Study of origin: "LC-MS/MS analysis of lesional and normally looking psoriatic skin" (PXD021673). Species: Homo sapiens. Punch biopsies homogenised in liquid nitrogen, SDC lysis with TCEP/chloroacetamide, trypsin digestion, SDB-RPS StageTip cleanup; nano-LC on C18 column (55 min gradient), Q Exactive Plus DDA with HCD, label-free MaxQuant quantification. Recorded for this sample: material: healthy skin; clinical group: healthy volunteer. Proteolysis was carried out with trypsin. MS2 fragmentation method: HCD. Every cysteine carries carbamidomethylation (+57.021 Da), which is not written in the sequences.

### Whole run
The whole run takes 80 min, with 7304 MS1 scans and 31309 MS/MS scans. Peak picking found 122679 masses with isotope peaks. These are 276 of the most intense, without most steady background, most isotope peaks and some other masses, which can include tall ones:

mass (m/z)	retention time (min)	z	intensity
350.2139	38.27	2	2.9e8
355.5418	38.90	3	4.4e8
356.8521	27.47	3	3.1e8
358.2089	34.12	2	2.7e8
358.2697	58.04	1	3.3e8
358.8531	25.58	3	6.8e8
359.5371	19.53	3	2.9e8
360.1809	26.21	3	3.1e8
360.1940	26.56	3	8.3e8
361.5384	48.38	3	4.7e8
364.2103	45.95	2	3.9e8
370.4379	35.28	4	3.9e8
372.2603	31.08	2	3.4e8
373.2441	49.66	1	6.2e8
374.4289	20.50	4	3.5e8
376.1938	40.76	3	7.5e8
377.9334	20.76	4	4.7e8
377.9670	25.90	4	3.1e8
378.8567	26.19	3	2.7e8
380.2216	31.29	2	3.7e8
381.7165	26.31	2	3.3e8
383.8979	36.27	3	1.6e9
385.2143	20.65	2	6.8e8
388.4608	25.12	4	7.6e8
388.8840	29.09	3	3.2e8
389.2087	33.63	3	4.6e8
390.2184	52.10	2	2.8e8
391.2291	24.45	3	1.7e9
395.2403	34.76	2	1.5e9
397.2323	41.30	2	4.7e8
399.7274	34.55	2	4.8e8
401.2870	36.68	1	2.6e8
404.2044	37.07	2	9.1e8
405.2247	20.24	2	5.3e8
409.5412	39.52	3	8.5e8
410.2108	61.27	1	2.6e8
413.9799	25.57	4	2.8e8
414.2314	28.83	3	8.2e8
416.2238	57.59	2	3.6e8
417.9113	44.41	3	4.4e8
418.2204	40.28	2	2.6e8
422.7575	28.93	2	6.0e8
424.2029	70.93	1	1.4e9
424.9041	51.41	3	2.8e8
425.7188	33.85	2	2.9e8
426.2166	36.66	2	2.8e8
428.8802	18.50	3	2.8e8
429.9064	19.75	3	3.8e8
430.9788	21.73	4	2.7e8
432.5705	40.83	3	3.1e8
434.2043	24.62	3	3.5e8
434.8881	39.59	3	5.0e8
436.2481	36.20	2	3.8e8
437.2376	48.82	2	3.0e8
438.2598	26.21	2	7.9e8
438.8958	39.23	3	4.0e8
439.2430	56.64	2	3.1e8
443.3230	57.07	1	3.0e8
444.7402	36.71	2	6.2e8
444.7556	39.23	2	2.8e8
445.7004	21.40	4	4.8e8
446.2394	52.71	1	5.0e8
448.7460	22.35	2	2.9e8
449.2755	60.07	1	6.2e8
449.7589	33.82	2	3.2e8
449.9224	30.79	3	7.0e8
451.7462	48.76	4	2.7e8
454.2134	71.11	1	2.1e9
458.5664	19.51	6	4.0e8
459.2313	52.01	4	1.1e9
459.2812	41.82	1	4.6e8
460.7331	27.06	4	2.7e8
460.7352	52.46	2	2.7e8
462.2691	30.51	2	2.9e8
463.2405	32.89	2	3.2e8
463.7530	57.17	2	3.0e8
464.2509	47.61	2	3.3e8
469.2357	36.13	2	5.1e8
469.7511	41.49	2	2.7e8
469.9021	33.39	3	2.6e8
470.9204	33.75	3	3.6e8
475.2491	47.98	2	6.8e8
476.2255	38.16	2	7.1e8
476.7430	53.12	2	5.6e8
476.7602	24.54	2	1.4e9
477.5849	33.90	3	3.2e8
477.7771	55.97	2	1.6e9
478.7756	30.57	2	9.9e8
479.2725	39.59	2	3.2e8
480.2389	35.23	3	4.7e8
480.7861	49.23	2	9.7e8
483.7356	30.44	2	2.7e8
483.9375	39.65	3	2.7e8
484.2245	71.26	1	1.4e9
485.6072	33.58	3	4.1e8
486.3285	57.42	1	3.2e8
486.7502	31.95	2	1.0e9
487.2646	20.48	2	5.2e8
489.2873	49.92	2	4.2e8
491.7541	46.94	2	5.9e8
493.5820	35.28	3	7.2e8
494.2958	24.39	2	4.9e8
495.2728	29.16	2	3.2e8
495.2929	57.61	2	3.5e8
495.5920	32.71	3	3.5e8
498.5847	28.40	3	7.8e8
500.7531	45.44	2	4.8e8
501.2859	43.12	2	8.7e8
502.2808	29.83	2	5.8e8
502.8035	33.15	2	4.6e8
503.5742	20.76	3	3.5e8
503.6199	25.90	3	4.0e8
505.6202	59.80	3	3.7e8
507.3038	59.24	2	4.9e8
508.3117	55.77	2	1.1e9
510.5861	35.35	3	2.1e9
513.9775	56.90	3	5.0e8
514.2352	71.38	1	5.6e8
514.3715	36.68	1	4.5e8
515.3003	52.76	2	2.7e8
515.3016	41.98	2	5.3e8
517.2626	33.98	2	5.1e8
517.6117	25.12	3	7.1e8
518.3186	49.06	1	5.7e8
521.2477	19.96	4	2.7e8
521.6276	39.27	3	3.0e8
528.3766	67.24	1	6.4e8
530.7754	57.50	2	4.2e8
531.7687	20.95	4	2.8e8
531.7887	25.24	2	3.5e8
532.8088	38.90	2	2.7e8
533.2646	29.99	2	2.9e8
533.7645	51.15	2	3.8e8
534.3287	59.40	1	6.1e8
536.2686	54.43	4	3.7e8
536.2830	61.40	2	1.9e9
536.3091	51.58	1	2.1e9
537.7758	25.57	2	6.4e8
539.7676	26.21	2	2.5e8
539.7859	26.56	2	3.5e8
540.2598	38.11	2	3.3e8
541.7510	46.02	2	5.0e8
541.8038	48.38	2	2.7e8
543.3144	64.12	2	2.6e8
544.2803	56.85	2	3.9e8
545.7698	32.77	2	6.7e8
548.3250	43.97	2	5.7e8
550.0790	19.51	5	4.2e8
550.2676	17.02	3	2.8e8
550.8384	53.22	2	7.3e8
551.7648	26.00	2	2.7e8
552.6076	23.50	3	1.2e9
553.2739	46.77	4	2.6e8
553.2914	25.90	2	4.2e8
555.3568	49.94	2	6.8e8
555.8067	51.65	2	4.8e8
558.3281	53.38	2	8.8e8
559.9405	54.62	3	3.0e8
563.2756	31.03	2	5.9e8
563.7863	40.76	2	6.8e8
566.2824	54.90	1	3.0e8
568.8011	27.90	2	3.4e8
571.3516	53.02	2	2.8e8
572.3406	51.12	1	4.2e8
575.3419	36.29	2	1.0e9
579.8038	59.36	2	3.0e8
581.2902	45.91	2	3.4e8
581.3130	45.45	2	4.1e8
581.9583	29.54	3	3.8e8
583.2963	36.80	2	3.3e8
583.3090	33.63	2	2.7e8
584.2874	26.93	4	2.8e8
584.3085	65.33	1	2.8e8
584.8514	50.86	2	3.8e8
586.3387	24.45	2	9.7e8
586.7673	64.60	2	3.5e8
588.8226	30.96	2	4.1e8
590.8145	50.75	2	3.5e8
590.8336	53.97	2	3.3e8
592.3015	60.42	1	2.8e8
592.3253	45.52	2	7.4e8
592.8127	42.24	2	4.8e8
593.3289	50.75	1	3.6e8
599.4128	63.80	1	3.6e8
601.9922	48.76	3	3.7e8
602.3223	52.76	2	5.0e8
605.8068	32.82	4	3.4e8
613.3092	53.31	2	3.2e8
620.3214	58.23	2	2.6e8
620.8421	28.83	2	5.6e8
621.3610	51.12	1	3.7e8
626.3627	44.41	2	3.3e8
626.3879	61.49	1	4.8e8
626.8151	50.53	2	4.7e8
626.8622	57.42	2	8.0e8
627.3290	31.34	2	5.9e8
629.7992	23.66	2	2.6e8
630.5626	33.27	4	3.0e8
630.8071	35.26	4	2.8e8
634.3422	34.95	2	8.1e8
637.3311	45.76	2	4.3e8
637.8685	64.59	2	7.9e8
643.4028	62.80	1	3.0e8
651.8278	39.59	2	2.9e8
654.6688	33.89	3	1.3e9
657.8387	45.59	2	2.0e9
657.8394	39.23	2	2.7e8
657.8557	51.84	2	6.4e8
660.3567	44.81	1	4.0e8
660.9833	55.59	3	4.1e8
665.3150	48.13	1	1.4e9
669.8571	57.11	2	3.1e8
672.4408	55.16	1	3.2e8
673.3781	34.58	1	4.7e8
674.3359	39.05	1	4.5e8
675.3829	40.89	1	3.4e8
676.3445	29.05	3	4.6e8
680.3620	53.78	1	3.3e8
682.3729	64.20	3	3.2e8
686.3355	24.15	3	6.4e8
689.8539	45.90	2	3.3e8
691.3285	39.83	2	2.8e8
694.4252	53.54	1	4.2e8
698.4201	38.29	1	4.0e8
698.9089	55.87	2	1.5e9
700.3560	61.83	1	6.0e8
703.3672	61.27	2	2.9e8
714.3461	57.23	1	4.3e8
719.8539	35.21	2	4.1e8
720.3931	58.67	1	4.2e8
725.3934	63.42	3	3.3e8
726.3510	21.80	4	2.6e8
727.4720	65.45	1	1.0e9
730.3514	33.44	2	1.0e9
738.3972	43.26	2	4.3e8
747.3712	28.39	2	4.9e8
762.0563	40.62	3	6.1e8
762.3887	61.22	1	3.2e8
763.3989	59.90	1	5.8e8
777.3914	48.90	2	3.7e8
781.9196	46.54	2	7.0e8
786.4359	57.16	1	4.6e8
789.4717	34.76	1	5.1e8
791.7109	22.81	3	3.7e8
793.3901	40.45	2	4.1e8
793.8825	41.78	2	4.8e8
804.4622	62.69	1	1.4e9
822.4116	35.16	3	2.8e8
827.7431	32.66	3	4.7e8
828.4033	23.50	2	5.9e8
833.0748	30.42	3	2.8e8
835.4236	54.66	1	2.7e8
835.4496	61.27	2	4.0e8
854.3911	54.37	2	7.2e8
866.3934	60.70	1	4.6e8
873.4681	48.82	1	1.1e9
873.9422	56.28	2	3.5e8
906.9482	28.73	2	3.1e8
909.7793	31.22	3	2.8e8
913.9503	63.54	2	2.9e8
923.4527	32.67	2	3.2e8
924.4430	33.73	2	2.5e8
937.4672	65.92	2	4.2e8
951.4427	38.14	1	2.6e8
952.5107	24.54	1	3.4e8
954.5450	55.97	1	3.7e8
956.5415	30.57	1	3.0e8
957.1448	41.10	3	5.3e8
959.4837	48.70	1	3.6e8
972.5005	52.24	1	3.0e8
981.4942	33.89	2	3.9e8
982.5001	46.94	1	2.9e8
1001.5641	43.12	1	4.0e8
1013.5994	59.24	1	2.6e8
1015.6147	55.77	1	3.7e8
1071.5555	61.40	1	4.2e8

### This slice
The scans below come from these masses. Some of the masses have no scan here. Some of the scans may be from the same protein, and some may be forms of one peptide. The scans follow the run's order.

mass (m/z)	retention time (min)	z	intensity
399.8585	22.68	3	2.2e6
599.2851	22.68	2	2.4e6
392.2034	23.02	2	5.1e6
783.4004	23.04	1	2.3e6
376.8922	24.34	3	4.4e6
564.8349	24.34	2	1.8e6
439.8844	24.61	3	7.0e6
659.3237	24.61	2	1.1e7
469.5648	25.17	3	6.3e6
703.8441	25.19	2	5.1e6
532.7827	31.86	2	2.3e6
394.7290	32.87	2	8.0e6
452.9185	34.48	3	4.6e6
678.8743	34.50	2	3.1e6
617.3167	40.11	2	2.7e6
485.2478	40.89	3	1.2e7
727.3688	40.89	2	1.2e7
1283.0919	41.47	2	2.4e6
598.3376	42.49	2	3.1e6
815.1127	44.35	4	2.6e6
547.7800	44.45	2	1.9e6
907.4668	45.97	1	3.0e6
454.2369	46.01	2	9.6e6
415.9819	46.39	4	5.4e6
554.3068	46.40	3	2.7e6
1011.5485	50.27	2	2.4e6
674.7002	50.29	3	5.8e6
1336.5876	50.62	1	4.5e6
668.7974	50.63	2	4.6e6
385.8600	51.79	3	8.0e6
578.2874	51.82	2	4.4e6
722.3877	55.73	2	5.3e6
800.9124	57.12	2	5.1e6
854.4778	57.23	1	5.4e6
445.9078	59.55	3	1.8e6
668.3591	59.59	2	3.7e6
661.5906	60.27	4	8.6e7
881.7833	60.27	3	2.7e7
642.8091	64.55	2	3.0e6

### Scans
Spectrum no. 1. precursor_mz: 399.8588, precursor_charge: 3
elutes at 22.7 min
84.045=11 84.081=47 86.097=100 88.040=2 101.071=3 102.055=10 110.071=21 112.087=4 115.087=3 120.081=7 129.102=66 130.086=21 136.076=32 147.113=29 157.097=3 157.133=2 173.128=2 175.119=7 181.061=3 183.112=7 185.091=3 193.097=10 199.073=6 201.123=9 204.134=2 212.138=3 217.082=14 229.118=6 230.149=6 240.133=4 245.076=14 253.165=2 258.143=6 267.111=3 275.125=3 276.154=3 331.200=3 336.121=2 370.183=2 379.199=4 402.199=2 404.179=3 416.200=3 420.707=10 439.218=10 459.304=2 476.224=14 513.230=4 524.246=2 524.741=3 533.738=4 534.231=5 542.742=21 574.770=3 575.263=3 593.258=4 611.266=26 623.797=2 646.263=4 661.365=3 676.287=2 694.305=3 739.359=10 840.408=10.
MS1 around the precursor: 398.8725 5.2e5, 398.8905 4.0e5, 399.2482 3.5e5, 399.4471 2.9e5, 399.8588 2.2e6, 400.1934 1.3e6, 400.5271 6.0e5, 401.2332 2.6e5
Explained peaks: 86.097 Imm-L/I | 129.102 y1-H2O | 84.081 Imm-K-NH3 | 136.076 Imm-Y | 147.113 y1 | 611.266 y5 | 130.086 y1-NH3 | 542.742 y9²⁺ | 245.076 internal-DE | 476.224 y8-H2O²⁺ | 217.082 internal-DE-CO | 84.045 Imm-E-H2O | 840.408 y7 | 102.055 Imm-E | 739.359 y6 | 420.707 y7²⁺ | 439.218 y3 | 201.123 a2 | 258.143 y2-H2O | 229.118 b2 | 230.149 internal-TK | 534.231 y9-NH3²⁺ | 593.258 y5-H2O | 533.738 y9-H2O²⁺ | 276.154 y2 | 212.138 internal-TK-H2O | 370.183 y6²⁺ | 88.040 Imm-D | 402.199 internal-TKGD | 336.121 internal-GDY
Assignment: LDETKGDYEK [99%]
Protein: Annexin A1 (ANXA1, P04083)

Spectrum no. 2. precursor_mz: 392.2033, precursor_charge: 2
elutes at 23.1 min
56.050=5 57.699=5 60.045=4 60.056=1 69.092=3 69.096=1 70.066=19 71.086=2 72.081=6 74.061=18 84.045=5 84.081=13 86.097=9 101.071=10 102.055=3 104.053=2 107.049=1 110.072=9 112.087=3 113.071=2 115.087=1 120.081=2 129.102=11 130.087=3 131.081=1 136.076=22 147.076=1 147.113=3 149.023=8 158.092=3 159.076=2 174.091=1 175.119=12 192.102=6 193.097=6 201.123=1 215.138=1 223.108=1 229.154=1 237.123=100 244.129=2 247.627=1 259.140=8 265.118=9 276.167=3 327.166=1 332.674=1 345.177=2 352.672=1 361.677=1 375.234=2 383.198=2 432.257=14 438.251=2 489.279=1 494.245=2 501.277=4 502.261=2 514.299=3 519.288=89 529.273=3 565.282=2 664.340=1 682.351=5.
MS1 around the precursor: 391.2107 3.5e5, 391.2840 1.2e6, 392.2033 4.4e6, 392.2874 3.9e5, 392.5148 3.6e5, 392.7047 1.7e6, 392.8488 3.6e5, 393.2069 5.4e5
Explained peaks: 237.123 a2 | 519.288 y5 | 136.076 Imm-Y | 74.061 a1 | 432.257 y4 | 175.119 y1 | 265.118 b2 | 259.140 y2-NH3 | 72.081 Imm-V | 682.351 y6 | 501.277 y5-H2O | 60.045 Imm-S | 276.167 y2 | 158.092 y1-NH3 | 112.087 Imm-R-NH3 | 502.261 y5-NH3 | 375.234 y3 | 383.198 precursor-H2O²⁺ | 244.129 internal-SGV | 345.177 internal-SGVT | 332.674 y6-H2O²⁺ | 664.340 y6-H2O | 201.123 internal-VT
Assignment: TYSGVTR [99%]
Protein: Keratin, type II cytoskeletal 1 (KRT1, P04264) (or a close relative)

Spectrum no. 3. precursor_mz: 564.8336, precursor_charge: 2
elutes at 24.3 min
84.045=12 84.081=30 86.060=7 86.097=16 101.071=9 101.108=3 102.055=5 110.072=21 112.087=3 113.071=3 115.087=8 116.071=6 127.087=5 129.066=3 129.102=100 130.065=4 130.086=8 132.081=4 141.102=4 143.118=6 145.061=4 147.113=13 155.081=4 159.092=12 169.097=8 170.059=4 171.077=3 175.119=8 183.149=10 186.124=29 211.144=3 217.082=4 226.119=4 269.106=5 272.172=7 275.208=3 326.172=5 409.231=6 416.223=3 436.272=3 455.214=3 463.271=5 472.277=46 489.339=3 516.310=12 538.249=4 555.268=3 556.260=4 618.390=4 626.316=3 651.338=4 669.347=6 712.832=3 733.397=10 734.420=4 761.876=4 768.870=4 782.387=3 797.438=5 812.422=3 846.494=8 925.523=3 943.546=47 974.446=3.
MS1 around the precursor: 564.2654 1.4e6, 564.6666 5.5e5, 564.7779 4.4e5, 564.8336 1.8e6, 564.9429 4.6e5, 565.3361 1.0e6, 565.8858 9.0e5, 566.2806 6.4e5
Explained peaks: 129.102 y1-H2O | 943.546 y8 | 472.277 y8²⁺ | 84.081 Imm-K-NH3 | 186.124 b2 | 86.097 Imm-L/I | 147.113 y1 | 84.045 Imm-E-H2O | 130.086 y1-NH3 | 846.494 y7 | 169.097 b2-NH3 | 669.347 internal-PLDETL | 102.055 Imm-E | 326.172 internal-PLD | 463.271 y8-H2O²⁺ | 556.260 internal-PLDET | 455.214 internal-PLDE | 275.208 y2 | 101.108 Imm-K | 489.339 y4
Assignment: GKPLDETLKK [99%]
Protein: Annexin A1 (ANXA1, P04083)

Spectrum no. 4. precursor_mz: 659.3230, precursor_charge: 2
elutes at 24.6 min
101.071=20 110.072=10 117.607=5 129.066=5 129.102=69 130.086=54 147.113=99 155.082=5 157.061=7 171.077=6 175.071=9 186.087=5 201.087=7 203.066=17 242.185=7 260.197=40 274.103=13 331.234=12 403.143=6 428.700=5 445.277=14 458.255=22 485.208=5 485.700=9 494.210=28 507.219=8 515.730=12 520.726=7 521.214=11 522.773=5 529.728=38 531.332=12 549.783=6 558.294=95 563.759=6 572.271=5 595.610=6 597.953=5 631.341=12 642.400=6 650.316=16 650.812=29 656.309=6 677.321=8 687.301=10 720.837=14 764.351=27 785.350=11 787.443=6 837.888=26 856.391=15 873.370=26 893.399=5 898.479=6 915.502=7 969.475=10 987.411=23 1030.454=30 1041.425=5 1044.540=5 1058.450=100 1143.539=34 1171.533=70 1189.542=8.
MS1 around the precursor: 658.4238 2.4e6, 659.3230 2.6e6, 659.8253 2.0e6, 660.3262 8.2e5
Explained peaks: 1058.450 b10 | 147.113 y1 | 558.294 y10²⁺ | 1171.533 b11 | 129.102 y1-H2O | 130.086 y1-NH3 | 260.197 y2 | 529.728 b10²⁺ | 1143.539 a11 | 1030.454 a10 | 650.812 precursor-NH3²⁺ | 494.210 b9²⁺ | 873.370 b8 | 987.411 b9 | 458.255 y8²⁺ | 101.071 Imm-Q | 203.066 b2 | 650.316 precursor-H2O²⁺ | 445.277 y4 | 274.103 b3 | 631.341 y6 | 331.234 y3 | 521.214 b10-NH3²⁺ | 687.301 b6 | 485.700 b9-NH3²⁺ | 175.071 a2 | 915.502 y8 | 201.087 internal-AE | 520.726 b10-H2O²⁺ | 242.185 y2-H2O | 898.479 y8-NH3 | 787.443 y7 | 403.143 b4 | 549.783 y10-NH3²⁺ | 1041.425 b10-NH3 | 1044.540 y9 | 485.208 b9-H2O²⁺ | 522.773 y9²⁺ | 186.087 internal-NA
Assignment: SDAEQRGENALK [99%]
Protein: Keratin, type II cytoskeletal 1 (KRT1, P04264) (or a close relative)

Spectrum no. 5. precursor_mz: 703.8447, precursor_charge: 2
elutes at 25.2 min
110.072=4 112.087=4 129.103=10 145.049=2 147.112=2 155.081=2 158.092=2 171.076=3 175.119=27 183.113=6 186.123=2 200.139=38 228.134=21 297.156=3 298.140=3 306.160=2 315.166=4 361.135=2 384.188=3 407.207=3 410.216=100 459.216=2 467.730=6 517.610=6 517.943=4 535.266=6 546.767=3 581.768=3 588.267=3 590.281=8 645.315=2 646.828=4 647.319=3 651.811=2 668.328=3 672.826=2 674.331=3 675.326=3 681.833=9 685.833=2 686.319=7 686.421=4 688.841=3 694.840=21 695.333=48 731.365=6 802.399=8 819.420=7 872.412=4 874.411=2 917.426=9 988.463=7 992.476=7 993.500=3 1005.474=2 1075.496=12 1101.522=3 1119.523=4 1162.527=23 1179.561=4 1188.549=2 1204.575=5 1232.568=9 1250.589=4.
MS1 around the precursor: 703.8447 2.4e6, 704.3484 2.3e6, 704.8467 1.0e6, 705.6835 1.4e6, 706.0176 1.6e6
Explained peaks: 410.216 y7²⁺ | 695.333 precursor-NH3²⁺ | 200.139 a2 | 175.119 y1 | 1162.527 y11-NH3 | 694.840 precursor-H2O²⁺ | 228.134 b2 | 1075.496 y10-NH3 | 917.426 y8-NH3 | 1232.568 b12 | 590.281 y11²⁺ | 802.399 y7-NH3 | 819.420 y7 | 988.463 y9-NH3 | 731.365 y6-NH3 | 535.266 y4 | 467.730 y8²⁺ | 1204.575 a12 | 315.166 b3 | 1179.561 y11 | 646.828 y12²⁺ | 112.087 Imm-R-NH3 | 297.156 b3-H2O | 546.767 y10²⁺ | 588.267 b6 | 581.768 y11-NH3²⁺ | 384.188 b4-H2O | 298.140 b3-NH3 | 407.207 y3 | 1101.522 b11 | 158.092 y1-NH3 | 306.160 y2 | 459.216 y8-NH3²⁺ | 361.135 internal-SSAD
Assignment: NLSSADAGRQTMR [99%]
Protein: Plakophilin-1 (PKP1, Q13835)

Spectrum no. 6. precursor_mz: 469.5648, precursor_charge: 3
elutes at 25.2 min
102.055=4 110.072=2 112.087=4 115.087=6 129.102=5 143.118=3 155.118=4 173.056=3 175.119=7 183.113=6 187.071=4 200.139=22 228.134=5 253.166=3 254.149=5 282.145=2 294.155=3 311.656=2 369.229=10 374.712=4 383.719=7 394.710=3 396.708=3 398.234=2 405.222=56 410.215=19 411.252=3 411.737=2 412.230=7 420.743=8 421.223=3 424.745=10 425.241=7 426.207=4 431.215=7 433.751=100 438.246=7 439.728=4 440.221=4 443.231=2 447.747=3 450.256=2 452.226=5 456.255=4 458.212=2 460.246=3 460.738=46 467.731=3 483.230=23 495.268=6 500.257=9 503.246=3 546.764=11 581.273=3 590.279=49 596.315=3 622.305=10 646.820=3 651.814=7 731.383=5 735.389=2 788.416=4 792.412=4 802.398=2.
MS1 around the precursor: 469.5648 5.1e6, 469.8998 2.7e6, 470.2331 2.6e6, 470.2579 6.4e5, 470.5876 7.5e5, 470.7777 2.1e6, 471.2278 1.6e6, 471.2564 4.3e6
The same neutral mass as scan 5, in a different charge state and at about the same time. Recurring here: that scan's b2, y1, y7²⁺, y8²⁺, y10²⁺, y11²⁺ and y12²⁺.
Explained peaks: 590.279 y11²⁺ | 200.139 a2 | 410.215 y7²⁺ | 546.764 y10²⁺ | 175.119 y1 | 228.134 b2 | 112.087 Imm-R-NH3 | 503.246 y9²⁺ | 467.731 y8²⁺ | 581.273 y11-H2O²⁺ | 646.820 y12²⁺ | 802.398 y7-NH3
Assignment: NLSSADAGRQTMR [99%]
Protein: Plakophilin-1 (PKP1, Q13835)

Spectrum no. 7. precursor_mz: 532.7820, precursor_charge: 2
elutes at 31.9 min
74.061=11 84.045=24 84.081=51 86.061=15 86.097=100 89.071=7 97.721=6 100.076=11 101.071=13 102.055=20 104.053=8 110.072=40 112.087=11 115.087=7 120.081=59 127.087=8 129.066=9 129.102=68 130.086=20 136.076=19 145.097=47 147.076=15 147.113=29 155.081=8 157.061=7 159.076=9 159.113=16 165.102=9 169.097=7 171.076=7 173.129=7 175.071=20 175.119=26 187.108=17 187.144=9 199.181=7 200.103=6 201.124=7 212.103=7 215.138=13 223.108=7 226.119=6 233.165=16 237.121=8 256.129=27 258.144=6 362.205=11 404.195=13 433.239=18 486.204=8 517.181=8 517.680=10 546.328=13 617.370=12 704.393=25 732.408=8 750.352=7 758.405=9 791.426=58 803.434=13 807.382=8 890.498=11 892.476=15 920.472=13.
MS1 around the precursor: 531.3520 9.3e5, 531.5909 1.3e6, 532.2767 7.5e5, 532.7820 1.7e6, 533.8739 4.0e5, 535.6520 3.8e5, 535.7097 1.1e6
Explained peaks: 86.097 Imm-L/I | 129.102 y1-H2O | 791.426 y8 | 84.081 Imm-K-NH3 | 147.113 y1 | 256.129 b3-H2O | 704.393 y7 | 175.071 b2 | 130.086 y1-NH3 | 433.239 y4 | 147.076 a2 | 546.328 y5 | 617.370 y6 | 890.498 y9 | 74.061 Imm-T | 362.205 y3 | 157.061 b2-H2O
Assignment: SSVSSALANTK [99%]
Protein: Histidine-rich glycoprotein (HRG, P04196)

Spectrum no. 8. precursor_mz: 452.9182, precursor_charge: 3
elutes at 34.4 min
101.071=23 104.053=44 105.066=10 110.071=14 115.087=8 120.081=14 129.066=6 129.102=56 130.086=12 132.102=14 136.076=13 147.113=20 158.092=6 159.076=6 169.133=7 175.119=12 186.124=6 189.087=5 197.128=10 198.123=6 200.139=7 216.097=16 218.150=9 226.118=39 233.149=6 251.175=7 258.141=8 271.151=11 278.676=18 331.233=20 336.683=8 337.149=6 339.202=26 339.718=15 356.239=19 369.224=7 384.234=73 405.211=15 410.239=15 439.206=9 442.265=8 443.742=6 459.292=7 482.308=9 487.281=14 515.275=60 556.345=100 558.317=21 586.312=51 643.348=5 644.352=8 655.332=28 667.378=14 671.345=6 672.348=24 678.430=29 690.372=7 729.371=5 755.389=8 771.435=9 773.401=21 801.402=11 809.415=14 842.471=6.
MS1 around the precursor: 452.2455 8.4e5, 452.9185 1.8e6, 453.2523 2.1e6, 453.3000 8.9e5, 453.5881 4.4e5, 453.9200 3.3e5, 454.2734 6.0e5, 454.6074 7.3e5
Explained peaks: 556.345 y5 | 384.234 b3 | 515.275 b4 | 129.102 y1-H2O | 586.312 b5 | 104.053 Imm-M | 226.118 internal-QP | 655.332 b6-H2O | 339.202 internal-PQL | 101.071 Imm-Q | 558.317 a5 | 331.233 y3 | 147.113 y1 | 356.239 a3 | 278.676 y5²⁺ | 216.097 internal-SQ | 410.239 internal-PQLA | 487.281 a4 | 667.378 y6-NH3 | 130.086 y1-NH3 | 801.402 b7 | 271.151 b2 | 218.150 y2 | 771.435 y7 | 258.141 b4²⁺ | 442.265 y4-NH3 | 200.139 y2-H2O | 459.292 y4 | 842.471 y8 | 159.076 internal-AS | 198.123 internal-QP-CO
Assignment: RNLMASQPQLAK [99%]
Protein: Plakophilin-1 (PKP1, Q13835)

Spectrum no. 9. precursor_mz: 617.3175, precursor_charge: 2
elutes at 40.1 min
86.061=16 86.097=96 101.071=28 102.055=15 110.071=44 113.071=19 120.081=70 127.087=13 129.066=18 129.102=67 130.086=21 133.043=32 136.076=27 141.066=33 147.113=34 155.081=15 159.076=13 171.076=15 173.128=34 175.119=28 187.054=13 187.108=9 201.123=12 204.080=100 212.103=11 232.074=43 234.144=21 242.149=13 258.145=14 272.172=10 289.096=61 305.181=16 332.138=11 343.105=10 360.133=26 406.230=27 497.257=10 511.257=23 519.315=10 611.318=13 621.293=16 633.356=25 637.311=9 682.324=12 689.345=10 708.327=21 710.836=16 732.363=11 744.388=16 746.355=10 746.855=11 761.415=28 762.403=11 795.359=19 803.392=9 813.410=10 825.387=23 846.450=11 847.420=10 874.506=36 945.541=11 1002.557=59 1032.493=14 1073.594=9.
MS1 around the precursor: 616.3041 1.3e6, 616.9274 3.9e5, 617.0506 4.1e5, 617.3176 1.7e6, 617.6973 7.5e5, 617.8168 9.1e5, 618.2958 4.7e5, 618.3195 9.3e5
Explained peaks: 204.080 a2 | 86.097 Imm-L/I | 129.102 y1-H2O | 289.096 b3 | 1002.557 y10 | 232.074 b2 | 874.506 y8 | 147.113 y1 | 141.066 internal-AS-H2O | 133.043 a1 | 761.415 y7 | 101.071 Imm-Q | 406.230 y4 | 360.133 b4 | 633.356 y6 | 234.144 y2 | 130.086 y1-NH3 | 129.066 internal-AG | 744.388 y7-NH3 | 305.181 y3 | 159.076 internal-AS | 242.149 internal-LQ | 945.541 y9 | 332.138 a4 | 519.315 y5 | 1073.594 y11
Assignment: CAGALQNLTASK [99%]
Protein: Plakophilin-1 (PKP1, Q13835)

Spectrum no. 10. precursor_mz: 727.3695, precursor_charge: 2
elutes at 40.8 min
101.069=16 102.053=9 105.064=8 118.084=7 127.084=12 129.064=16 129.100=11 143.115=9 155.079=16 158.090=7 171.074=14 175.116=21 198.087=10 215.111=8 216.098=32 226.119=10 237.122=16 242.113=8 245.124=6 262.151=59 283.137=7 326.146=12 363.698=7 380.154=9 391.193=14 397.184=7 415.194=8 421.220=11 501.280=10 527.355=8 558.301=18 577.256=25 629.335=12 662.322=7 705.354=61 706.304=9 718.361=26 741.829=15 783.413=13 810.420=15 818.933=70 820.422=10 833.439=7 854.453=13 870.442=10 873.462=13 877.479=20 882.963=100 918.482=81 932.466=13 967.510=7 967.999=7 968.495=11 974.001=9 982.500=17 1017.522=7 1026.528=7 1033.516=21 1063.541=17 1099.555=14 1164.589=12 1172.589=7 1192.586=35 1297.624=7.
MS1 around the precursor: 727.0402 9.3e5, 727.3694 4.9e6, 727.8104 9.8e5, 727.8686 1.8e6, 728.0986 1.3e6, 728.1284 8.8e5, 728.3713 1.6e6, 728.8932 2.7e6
Explained peaks: 262.151 y2 | 1192.586 b10 | 718.361 precursor-H2O²⁺ | 577.256 y5 | 175.116 y1 | 1033.516 y9 | 877.479 b7 | 1063.541 b9 | 237.122 a2 | 391.193 y3 | 932.466 y8 | 1164.589 a10 | 421.220 b3 | 706.304 y6 | 102.053 Imm-E | 1172.589 y10-NH3 | 158.090 y1-NH3 | 245.124 y2-NH3
Assignment: TYRTLLEGEESR [99%]
Protein: Keratin, type II cytoskeletal 1 (KRT1, P04264) (or a close relative)

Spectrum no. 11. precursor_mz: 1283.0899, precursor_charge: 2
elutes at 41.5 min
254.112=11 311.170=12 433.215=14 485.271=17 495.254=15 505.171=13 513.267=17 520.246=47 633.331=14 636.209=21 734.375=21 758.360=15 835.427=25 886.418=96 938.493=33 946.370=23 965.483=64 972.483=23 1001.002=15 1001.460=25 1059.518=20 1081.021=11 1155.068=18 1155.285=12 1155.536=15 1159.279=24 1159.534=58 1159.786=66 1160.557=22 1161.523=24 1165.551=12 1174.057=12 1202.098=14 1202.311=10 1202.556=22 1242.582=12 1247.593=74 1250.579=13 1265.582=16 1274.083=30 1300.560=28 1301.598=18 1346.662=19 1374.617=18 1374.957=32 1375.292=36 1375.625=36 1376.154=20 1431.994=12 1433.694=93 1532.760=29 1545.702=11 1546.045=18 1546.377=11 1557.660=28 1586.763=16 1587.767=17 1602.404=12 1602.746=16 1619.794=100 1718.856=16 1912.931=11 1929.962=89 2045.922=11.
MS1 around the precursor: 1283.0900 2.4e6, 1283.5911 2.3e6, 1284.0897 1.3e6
Explained peaks: 1619.794 y17 | 1433.694 y15 | 1929.962 y20 | 1247.593 y13 | 965.483 y20²⁺ | 520.246 y6 | 1274.083 precursor-H2O²⁺ | 1532.760 y16 | 1300.560 b13-H2O | 835.427 y9 | 946.370 b9 | 972.483 y10 | 1160.557 y12 | 734.375 y8 | 636.209 b6 | 1059.518 y11 | 1346.662 y14 | 1718.856 y18 | 1001.002 y21²⁺ | 633.331 y7 | 433.215 y5 | 311.170 internal-PNV | 1174.057 y24²⁺ | 1912.931 y20-NH3 | 1081.021 y22²⁺ | 2045.922 b20
Assignment: MSGECAPNVSVSVSTSHTTISGGGSR [99%]
Protein: Keratin, type II cytoskeletal 1 (KRT1, P04264) (or a close relative)

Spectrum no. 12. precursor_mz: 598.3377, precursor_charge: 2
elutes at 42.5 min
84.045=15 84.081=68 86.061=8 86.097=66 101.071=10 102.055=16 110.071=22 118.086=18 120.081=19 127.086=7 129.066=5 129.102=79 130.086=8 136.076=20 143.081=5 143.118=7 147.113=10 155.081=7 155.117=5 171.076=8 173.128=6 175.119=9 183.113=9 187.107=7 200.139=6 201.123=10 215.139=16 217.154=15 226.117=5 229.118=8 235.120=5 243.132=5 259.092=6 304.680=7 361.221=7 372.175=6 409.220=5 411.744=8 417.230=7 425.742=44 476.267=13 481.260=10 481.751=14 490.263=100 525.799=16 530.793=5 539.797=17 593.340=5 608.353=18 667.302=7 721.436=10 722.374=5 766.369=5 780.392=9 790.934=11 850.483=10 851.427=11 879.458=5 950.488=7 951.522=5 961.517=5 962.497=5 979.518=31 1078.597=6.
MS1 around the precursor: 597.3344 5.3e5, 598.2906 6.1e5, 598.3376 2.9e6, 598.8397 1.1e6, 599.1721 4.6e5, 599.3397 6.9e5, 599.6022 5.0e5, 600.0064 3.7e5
Explained peaks: 490.263 b9²⁺ | 84.081 Imm-K-NH3 | 86.097 Imm-L/I | 425.742 b8²⁺ | 979.518 b9 | 110.071 Imm-H | 118.086 y1 | 608.353 b6 | 539.797 b10²⁺ | 215.139 internal-LT | 102.055 Imm-E | 84.045 Imm-E-H2O | 217.154 y2 | 481.751 b9-NH3²⁺ | 481.260 b9-H2O²⁺ | 850.483 b8 | 721.436 b7 | 201.123 internal-EV-CO | 183.113 b2-NH3 | 229.118 internal-EV | 304.680 b6²⁺ | 361.221 b7²⁺ | 417.230 b8-NH3²⁺ | 259.092 internal-EE | 200.139 b2 | 372.175 internal-LEE | 1078.597 b10 | 409.220 internal-LTGH | 961.517 b9-H2O | 962.497 b9-NH3 | 243.132 internal-LE | 530.793 b10-H2O²⁺ | 951.522 a9
Assignment: KALTGHLEEVV [99%]
Protein: Annexin A1 (ANXA1, P04083)

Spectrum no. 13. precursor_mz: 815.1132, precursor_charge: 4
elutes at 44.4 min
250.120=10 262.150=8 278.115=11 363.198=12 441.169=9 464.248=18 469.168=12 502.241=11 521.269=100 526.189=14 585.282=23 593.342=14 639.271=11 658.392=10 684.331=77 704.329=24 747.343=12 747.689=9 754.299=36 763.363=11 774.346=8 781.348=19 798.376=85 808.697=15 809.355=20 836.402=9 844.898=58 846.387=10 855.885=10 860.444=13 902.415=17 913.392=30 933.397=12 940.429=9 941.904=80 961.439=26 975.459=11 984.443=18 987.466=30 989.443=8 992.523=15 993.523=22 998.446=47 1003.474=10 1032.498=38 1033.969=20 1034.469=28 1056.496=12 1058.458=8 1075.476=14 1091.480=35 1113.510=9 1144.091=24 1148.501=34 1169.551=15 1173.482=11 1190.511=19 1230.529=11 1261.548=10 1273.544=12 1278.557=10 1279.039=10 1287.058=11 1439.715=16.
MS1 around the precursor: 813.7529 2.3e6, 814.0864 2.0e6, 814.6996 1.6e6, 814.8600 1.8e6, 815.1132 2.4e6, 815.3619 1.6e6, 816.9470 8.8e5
Explained peaks: 521.269 y5 | 798.376 y7 | 941.904 b18²⁺ | 684.331 y6 | 998.446 b19²⁺ | 1091.480 b21²⁺ | 1148.501 b22²⁺ | 913.392 b17²⁺ | 1034.469 b20²⁺ M+1 | 961.439 y8 | 1033.969 b20²⁺ | 1190.511 y10 | 781.348 y21³⁺ | 464.248 y4 | 984.443 b10-H2O | 1075.476 y9 | 363.198 y3 | 933.397 b18-NH3²⁺ | 1173.482 y10-NH3 | 1287.058 b24²⁺ | 278.115 internal-NY | 250.120 internal-NY-CO | 855.885 b16²⁺ | 1261.548 y11 | 1058.458 y9-NH3 | 774.346 b15²⁺ | 989.443 b19-H2O²⁺ | 262.150 y2
Assignment: SSQSSTLSHSNRGSMYDGLADNYNYGTTSR at M+1 [99%]
Protein: Plakophilin-1 (PKP1, Q13835)

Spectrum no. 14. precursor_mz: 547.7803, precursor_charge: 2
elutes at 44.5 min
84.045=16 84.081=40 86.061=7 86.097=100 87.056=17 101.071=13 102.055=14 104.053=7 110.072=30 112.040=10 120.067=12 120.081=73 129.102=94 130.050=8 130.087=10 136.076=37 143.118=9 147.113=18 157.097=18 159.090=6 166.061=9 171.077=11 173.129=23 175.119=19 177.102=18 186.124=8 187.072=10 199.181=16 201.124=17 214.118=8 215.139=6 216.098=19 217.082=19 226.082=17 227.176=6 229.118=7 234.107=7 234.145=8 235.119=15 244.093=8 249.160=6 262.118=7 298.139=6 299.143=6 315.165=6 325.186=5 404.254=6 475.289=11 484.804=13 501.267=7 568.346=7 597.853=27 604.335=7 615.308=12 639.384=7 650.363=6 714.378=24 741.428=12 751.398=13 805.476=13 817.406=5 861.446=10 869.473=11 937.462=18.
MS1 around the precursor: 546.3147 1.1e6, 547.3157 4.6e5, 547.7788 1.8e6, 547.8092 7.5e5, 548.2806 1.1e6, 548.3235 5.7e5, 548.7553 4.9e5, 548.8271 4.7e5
Explained peaks: 120.081 Imm-F | 84.081 Imm-K-NH3 | 714.378 b7 | 217.082 y2-NH3 | 216.098 y2-H2O | 87.056 Imm-N | 102.055 y1-H2O | 120.067 y1 | 615.308 b6 | 861.446 b8 | 186.124 b2 | 501.267 b5 | 234.107 y2
Assignment: KGTDVNVFNT [99%]
Protein: Annexin A1 (ANXA1, P04083)

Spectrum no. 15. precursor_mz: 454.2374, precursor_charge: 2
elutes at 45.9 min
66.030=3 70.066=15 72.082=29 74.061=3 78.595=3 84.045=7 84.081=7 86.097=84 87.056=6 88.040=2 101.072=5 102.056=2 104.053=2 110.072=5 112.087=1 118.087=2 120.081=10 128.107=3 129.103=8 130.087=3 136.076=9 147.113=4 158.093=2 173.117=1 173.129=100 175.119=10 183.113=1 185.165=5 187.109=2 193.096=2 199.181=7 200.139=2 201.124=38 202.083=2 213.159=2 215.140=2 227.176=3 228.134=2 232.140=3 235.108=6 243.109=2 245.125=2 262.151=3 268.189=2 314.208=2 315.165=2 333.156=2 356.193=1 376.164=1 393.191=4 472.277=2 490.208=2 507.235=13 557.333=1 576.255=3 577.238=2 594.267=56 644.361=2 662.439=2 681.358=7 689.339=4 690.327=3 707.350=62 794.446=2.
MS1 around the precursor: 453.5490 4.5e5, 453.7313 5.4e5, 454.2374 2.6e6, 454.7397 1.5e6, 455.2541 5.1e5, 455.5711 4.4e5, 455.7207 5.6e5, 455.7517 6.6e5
Explained peaks: 173.129 a2 | 86.097 Imm-L/I | 707.350 y6 | 594.267 y5 | 201.124 b2 | 507.235 y4 | 175.119 y1 | 199.181 internal-LL-CO | 87.056 Imm-N | 689.339 y6-H2O | 393.191 y3 | 690.327 y6-NH3 | 262.151 y2 | 576.255 y5-H2O | 227.176 internal-LL | 104.053 Imm-M | 577.238 y5-NH3 | 202.083 internal-SN | 315.165 internal-LSN | 245.125 y2-NH3 | 314.208 b3 | 158.093 y1-NH3 | 490.208 y4-NH3 | 376.164 y3-NH3 | 183.113 b2-H2O | 112.087 Imm-R-NH3
Assignment: SLLSNMSR [99%]
Protein: Plakophilin-1 (PKP1, Q13835)

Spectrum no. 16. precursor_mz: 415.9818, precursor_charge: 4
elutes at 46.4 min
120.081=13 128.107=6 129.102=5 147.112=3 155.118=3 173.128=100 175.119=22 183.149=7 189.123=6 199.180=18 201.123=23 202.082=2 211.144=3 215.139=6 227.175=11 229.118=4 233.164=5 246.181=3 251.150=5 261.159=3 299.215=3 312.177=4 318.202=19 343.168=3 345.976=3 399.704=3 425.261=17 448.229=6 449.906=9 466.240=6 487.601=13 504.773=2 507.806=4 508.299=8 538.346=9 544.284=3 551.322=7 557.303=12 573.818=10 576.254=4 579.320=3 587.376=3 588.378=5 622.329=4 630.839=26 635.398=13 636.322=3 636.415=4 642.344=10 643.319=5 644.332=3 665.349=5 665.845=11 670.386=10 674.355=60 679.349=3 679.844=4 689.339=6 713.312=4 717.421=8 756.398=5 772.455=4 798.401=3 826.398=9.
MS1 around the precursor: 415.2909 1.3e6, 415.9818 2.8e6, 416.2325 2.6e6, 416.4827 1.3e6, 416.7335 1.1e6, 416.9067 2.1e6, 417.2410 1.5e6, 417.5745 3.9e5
Explained peaks: 173.128 a2 | 674.355 y11²⁺ | 630.839 y10²⁺ | 201.123 b2 | 175.119 y1 | 318.202 y5²⁺ | 199.180 internal-LL-CO | 425.261 y3 | 487.601 y12³⁺ | 635.398 y5 | 665.845 y11-NH3²⁺ | 227.175 internal-LL | 573.818 y9²⁺ | 449.906 y11³⁺ | 538.346 y4 | 508.299 y8²⁺ | 183.149 internal-PL-CO | 665.349 y11-H2O²⁺ | 251.150 internal-LH | 622.329 y10-NH3²⁺ | 312.177 y2 | 772.455 y6 | 211.144 internal-PL | 202.082 internal-SN
Assignment: SLLSNMSRHPLLHR [99%]
Protein: Plakophilin-1 (PKP1, Q13835)

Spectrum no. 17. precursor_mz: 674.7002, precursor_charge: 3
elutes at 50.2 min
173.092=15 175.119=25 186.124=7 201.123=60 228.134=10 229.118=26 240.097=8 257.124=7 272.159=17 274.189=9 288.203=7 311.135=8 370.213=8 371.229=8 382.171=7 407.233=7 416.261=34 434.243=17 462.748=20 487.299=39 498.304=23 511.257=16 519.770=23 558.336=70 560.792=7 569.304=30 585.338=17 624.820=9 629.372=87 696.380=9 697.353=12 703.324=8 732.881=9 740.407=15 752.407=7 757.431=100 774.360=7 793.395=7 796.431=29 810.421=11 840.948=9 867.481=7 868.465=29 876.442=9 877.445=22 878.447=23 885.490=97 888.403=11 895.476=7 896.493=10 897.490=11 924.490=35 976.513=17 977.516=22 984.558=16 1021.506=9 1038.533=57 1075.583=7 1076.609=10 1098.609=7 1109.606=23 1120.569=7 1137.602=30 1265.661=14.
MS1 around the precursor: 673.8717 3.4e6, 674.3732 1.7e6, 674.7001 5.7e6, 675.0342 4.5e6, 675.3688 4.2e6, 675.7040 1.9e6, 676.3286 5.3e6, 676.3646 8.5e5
Explained peaks: 757.431 y8 | 885.490 y9 | 629.372 y7 | 558.336 y6 | 201.123 a2 | 1038.533 b9 | 487.299 y5 | 924.490 b8 | 416.261 y4 | 1137.602 b10 | 569.304 b10²⁺ | 796.431 b7 | 868.465 y9-NH3 | 229.118 b2 | 175.119 y1 | 519.770 b9²⁺ | 498.304 b4 | 1109.606 a10 | 462.748 b8²⁺ | 585.338 b5 | 984.558 y10 | 511.257 b9-NH3²⁺ | 740.407 y8-NH3 | 1265.661 b11 | 897.490 y17²⁺ | 228.134 internal-VQ | 896.493 a8 | 732.881 b13²⁺ | 1021.506 b9-NH3 | 624.820 b11-NH3²⁺ | 840.948 y16²⁺ | 1098.609 y11 | 288.203 y2 | 1120.569 b10-NH3 | 257.124 internal-QQ | 560.792 b10-NH3²⁺
Assignment: DLLRSPNQNVQQAAAGALR [99%]
Protein: Plakophilin-1 (PKP1, Q13835)

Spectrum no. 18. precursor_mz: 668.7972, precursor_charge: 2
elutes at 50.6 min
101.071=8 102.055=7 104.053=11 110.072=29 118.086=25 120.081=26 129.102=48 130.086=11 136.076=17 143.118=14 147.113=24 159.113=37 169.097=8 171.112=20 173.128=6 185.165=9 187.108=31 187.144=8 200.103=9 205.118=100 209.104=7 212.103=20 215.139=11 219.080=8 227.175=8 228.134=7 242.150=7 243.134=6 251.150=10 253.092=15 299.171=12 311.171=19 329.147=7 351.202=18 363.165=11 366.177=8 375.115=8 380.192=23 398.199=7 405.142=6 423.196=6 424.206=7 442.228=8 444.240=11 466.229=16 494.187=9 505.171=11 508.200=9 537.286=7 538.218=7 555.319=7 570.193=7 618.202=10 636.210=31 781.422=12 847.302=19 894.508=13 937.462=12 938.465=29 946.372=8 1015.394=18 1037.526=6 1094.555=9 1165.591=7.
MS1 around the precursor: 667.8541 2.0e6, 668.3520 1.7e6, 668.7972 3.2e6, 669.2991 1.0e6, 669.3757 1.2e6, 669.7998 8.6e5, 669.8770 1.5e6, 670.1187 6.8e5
Explained peaks: 205.118 y2 | 636.210 b6 | 187.108 y2-H2O | 118.086 y1 | 311.171 internal-PNV | 847.302 b8 | 1015.394 b10-H2O | 104.053 Imm-M | 618.202 b6-H2O | 946.372 b9 | 219.080 b2 | 102.055 Imm-E | 405.142 b4
Assignment: MSGECAPNVSVSV [99%]
Protein: Keratin, type II cytoskeletal 1 (KRT1, P04264) (or a close relative)

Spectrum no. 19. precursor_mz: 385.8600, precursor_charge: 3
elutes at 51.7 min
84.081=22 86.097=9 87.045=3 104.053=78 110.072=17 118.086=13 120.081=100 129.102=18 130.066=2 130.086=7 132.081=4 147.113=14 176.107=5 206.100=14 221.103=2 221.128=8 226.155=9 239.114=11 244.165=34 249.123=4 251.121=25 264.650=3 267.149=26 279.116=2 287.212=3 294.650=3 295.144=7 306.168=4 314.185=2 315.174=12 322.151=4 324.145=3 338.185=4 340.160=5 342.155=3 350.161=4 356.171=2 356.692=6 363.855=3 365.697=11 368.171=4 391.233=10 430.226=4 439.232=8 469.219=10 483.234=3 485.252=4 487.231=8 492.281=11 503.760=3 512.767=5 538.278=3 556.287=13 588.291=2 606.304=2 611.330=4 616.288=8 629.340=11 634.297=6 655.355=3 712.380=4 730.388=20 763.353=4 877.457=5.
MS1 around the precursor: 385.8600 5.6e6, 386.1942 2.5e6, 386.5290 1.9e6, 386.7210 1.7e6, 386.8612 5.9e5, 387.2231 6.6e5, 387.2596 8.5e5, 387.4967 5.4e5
Explained peaks: 120.081 Imm-F | 104.053 Imm-M | 244.165 y2 | 267.149 internal-FF-CO | 251.121 a2 | 84.081 Imm-K-NH3 | 730.388 y6 | 129.102 y1-H2O | 110.072 Imm-H | 147.113 y1 | 315.174 y5²⁺ | 239.114 internal-TH | 629.340 y5 | 365.697 y6²⁺ | 492.281 y4 | 391.233 y3 | 226.155 y2-H2O | 487.231 internal-FTHT | 221.128 internal-FT-CO | 439.232 y7²⁺ | 130.086 y1-NH3 | 295.144 internal-FF | 356.692 y6-H2O²⁺ | 877.457 y7 | 340.160 internal-THT | 512.767 y8²⁺ | 306.168 y5-H2O²⁺ | 430.226 y7-H2O²⁺ | 611.330 y5-H2O | 249.123 internal-FT | 322.151 internal-THT-H2O | 712.380 y6-H2O | 503.760 y8-H2O²⁺ | 483.234 internal-HTFP | 221.103 internal-TH-H2O | 279.116 b2
Assignment: MFFTHTFPK [99%]
Protein: Histidine-rich glycoprotein (HRG, P04196)

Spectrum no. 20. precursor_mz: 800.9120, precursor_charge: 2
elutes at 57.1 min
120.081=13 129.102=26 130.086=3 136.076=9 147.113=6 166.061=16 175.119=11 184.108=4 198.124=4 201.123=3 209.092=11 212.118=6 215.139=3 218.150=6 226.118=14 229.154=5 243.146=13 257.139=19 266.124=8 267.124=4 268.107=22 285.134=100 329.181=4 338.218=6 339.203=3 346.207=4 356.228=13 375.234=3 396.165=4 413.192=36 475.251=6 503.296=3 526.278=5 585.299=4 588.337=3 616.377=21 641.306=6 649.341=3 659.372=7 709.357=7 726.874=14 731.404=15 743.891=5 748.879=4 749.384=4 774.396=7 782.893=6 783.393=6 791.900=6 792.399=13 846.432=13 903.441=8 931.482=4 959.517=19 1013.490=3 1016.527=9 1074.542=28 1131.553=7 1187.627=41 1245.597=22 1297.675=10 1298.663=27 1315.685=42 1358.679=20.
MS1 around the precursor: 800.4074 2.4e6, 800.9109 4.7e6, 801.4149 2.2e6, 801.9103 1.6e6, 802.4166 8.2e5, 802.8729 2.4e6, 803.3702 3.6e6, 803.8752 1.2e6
Explained peaks: 129.102 y1-H2O | 1245.597 y11 | 1358.679 y12 | 226.118 b2-NH3 | 356.228 b3 | 792.399 precursor-NH3²⁺ | 243.146 b2 | 1016.527 y9 | 903.441 y8 | 659.372 y6 | 774.396 y7 | 1131.553 y10 | 338.218 b3-H2O | 475.251 y4 | 218.150 y2 | 791.900 precursor-H2O²⁺ | 147.113 y1 | 743.891 y13²⁺ | 585.299 b5 | 329.181 y3-NH3 | 346.207 y3 | 339.203 b3-NH3 | 588.337 y5 | 1013.490 b9 | 130.086 y1-NH3 | 201.123 y2-NH3
Assignment: NKLNDLEDALQ(deam)QAK [95%]
Protein: Keratin, type II cytoskeletal 1 (KRT1, P04264) (or a close relative)

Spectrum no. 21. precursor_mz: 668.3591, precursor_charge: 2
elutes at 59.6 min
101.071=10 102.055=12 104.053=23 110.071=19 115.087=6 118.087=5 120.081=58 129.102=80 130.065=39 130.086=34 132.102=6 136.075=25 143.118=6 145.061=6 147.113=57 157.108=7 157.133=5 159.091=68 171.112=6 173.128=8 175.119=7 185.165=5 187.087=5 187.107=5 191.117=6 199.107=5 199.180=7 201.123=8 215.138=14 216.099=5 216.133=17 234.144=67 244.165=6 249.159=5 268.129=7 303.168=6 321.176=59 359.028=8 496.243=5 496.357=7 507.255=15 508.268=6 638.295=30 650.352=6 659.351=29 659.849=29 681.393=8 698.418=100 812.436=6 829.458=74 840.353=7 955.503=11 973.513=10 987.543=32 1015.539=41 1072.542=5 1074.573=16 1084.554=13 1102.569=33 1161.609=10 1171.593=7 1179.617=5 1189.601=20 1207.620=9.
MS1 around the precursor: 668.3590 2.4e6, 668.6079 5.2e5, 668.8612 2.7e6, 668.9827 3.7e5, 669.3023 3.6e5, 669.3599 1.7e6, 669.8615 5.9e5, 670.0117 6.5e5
Explained peaks: 698.418 b6 | 129.102 y1-H2O | 829.458 b7 | 159.091 Imm-W | 234.144 y2 | 321.176 y3 | 147.113 y1 | 1015.539 b8 | 130.086 y1-NH3 | 1102.569 b9 | 987.543 a8 | 638.295 y5 | 659.849 precursor-NH3²⁺ | 659.351 precursor-H2O²⁺ | 104.053 Imm-M | 1189.601 b10 | 216.133 y2-H2O | 1074.573 a9 | 507.255 y4 | 1084.554 b9-H2O | 1161.609 a10 | 173.128 internal-LS-CO | 201.123 internal-LS | 681.393 b6-NH3 | 496.357 b4 | 840.353 y7 | 1171.593 b10-H2O | 303.168 y3-H2O | 508.268 b8²⁺ | 812.436 b7-NH3
Assignment: RLLLSDMWSSK [99%]
Protein: Plakophilin-1 (PKP1, Q13835)

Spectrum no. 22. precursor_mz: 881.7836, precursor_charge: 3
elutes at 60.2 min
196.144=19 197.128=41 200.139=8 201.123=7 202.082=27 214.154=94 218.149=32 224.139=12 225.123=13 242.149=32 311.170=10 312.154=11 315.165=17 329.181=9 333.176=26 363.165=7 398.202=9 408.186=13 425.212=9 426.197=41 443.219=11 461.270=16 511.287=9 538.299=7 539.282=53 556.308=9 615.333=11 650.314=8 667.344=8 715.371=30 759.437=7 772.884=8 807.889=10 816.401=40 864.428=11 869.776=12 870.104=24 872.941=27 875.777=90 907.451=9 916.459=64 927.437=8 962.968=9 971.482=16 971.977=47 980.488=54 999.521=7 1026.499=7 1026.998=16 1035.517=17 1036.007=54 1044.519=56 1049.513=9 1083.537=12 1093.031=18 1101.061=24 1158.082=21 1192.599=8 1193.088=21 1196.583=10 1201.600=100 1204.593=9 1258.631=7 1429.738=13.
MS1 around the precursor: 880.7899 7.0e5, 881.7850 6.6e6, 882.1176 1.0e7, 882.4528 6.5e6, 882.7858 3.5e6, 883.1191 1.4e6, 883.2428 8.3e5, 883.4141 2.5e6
Explained peaks: 1201.600 y22²⁺ | 214.154 a2 | 875.777 precursor-H2O³⁺ | 916.459 y17²⁺ | 1044.519 y19²⁺ | 980.488 y18²⁺ | 1036.007 y19-NH3²⁺ | 539.282 b5-NH3 | 971.977 y18-NH3²⁺ | 426.197 b4-NH3 | 816.401 y15²⁺ | 242.149 b2 | 218.149 y2 | 715.371 y13²⁺ | 202.082 internal-SN | 872.941 y16²⁺ | 333.176 y3 | 1101.061 y20²⁺ | 1193.088 y22-NH3²⁺ | 1158.082 y21²⁺ | 315.165 y3-H2O | 1035.517 y19-H2O²⁺ | 971.482 y18-H2O²⁺ | 461.270 y4 | 225.123 b2-NH3 | 1429.738 y13 | 224.139 b2-H2O | 312.154 b3-NH3 | 443.219 b4 | 615.333 y11²⁺ | 864.428 y16-NH3²⁺ | 807.889 y15-NH3²⁺ | 1196.583 b11-H2O | 311.170 b3-H2O | 1204.593 b22-H2O²⁺ | 329.181 b3 | 907.451 y17-H2O²⁺ | 556.308 b5 | 425.212 b4-H2O | 1192.599 y22-H2O²⁺ | 772.884 y14²⁺ | 200.139 y2-H2O | 667.344 b6-NH3 | 538.299 b5-H2O | 759.437 y7 | 201.123 y2-NH3
Assignment: QISNLQQSISDAEQRGENALKDAK [99%]
Protein: Keratin, type II cytoskeletal 1 (KRT1, P04264) (or a close relative)

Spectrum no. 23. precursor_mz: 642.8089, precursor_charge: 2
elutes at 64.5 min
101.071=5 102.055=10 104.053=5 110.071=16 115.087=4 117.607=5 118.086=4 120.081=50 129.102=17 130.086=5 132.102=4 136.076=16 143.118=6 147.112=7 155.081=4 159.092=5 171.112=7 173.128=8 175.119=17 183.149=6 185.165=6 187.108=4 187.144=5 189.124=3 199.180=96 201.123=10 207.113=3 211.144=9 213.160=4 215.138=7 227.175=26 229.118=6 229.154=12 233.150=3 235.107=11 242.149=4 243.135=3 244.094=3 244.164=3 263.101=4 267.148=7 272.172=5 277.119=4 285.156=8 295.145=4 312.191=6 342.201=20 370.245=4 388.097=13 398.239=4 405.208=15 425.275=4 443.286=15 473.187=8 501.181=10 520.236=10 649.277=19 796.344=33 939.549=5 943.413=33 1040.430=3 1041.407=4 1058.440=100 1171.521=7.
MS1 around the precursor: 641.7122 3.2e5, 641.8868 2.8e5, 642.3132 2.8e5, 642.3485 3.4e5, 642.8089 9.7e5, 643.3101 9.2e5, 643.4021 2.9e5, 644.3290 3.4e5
Explained peaks: 1058.440 y8 | 199.180 a2 | 120.081 Imm-F | 943.413 y7 | 796.344 y6 | 227.175 b2 | 342.201 b3 | 649.277 y5 | 175.119 y1 | 405.208 y3 | 235.107 internal-DF-CO | 102.055 Imm-E | 520.236 y4 | 201.123 internal-ID-CO | 1171.521 y9 | 267.148 internal-FF-CO | 229.118 internal-ID | 1041.407 y8-NH3 | 277.119 internal-FE | 263.101 internal-DF | 295.145 internal-FF | 1040.430 y8-H2O
Assignment: LIDFFEDTER [99%]
Protein: Histidine-rich glycoprotein (HRG, P04196)

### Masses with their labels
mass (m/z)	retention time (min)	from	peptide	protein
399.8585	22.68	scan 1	LDETKGDYEK	ANXA1
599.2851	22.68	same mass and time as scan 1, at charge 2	LDETKGDYEK	ANXA1
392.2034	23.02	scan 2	TYSGVTR	KRT1 (or a close relative)
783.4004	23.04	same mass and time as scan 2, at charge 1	TYSGVTR	KRT1 (or a close relative)
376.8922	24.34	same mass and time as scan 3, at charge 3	GKPLDETLKK	ANXA1
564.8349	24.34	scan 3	GKPLDETLKK	ANXA1
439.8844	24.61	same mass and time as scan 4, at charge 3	SDAEQRGENALK	KRT1 (or a close relative)
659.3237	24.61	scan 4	SDAEQRGENALK	KRT1 (or a close relative)
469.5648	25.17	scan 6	NLSSADAGRQTMR	PKP1
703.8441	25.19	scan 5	NLSSADAGRQTMR	PKP1
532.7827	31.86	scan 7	SSVSSALANTK	HRG
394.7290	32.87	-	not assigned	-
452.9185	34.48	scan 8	RNLMASQPQLAK	PKP1
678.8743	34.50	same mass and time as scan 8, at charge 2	RNLMASQPQLAK	PKP1
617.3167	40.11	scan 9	CAGALQNLTASK	PKP1
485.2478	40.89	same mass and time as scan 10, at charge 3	TYRTLLEGEESR	KRT1 (or a close relative)
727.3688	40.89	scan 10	TYRTLLEGEESR	KRT1 (or a close relative)
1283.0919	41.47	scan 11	MSGECAPNVSVSVSTSHTTISGGGSR	KRT1 (or a close relative)
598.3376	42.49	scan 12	KALTGHLEEVV	ANXA1
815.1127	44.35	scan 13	SSQSSTLSHSNRGSMYDGLADNYNYGTTSR at M+1	PKP1
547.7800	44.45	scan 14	KGTDVNVFNT	ANXA1
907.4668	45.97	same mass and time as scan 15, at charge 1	SLLSNMSR	PKP1
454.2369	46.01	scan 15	SLLSNMSR	PKP1
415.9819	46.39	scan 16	SLLSNMSRHPLLHR	PKP1
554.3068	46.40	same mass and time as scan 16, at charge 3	SLLSNMSRHPLLHR	PKP1
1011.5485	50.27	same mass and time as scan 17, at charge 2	DLLRSPNQNVQQAAAGALR	PKP1
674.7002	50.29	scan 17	DLLRSPNQNVQQAAAGALR	PKP1
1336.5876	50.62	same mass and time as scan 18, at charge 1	MSGECAPNVSVSV	KRT1 (or a close relative)
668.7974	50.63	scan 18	MSGECAPNVSVSV	KRT1 (or a close relative)
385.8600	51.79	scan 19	MFFTHTFPK	HRG
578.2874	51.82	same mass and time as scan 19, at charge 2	MFFTHTFPK	HRG
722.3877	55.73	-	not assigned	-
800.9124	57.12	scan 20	NKLNDLEDALQ(deam)QAK	KRT1 (or a close relative)
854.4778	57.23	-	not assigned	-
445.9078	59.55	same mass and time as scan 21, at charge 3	RLLLSDMWSSK	PKP1
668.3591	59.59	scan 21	RLLLSDMWSSK	PKP1
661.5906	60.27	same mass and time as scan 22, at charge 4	QISNLQQSISDAEQRGENALKDAK	KRT1 (or a close relative)
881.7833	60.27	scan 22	QISNLQQSISDAEQRGENALKDAK	KRT1 (or a close relative)
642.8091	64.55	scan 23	LIDFFEDTER	HRG

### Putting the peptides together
- Scans 1, 3, 12 and 14: 4 peptides of Annexin A1 (ANXA1, P04083). These scans cover residues 89-108, 214-223 and 328-337 of its 346 residues.
- Scans 2, 4, 10, 11, 18, 20 and 22: 7 peptides of Keratin, type II cytoskeletal 1 (KRT1, P04264). These scans cover residues 418-455, 481-518 and 638-644 of its 644 residues.
- Scans 5, 6, 8, 9, 13, 15, 16, 17 and 21: 8 peptides of Plakophilin-1 (PKP1, Q13835). These scans cover residues 56-85, 294-312, 433-445, 568-579, 617-630, 666-677 and 705-715 of its 747 residues.
- Scans 7, 19 and 23: 3 peptides of Histidine-rich glycoprotein (HRG, P04196). These scans cover residues 129-139, 144-153 and 517-525 of its 525 residues.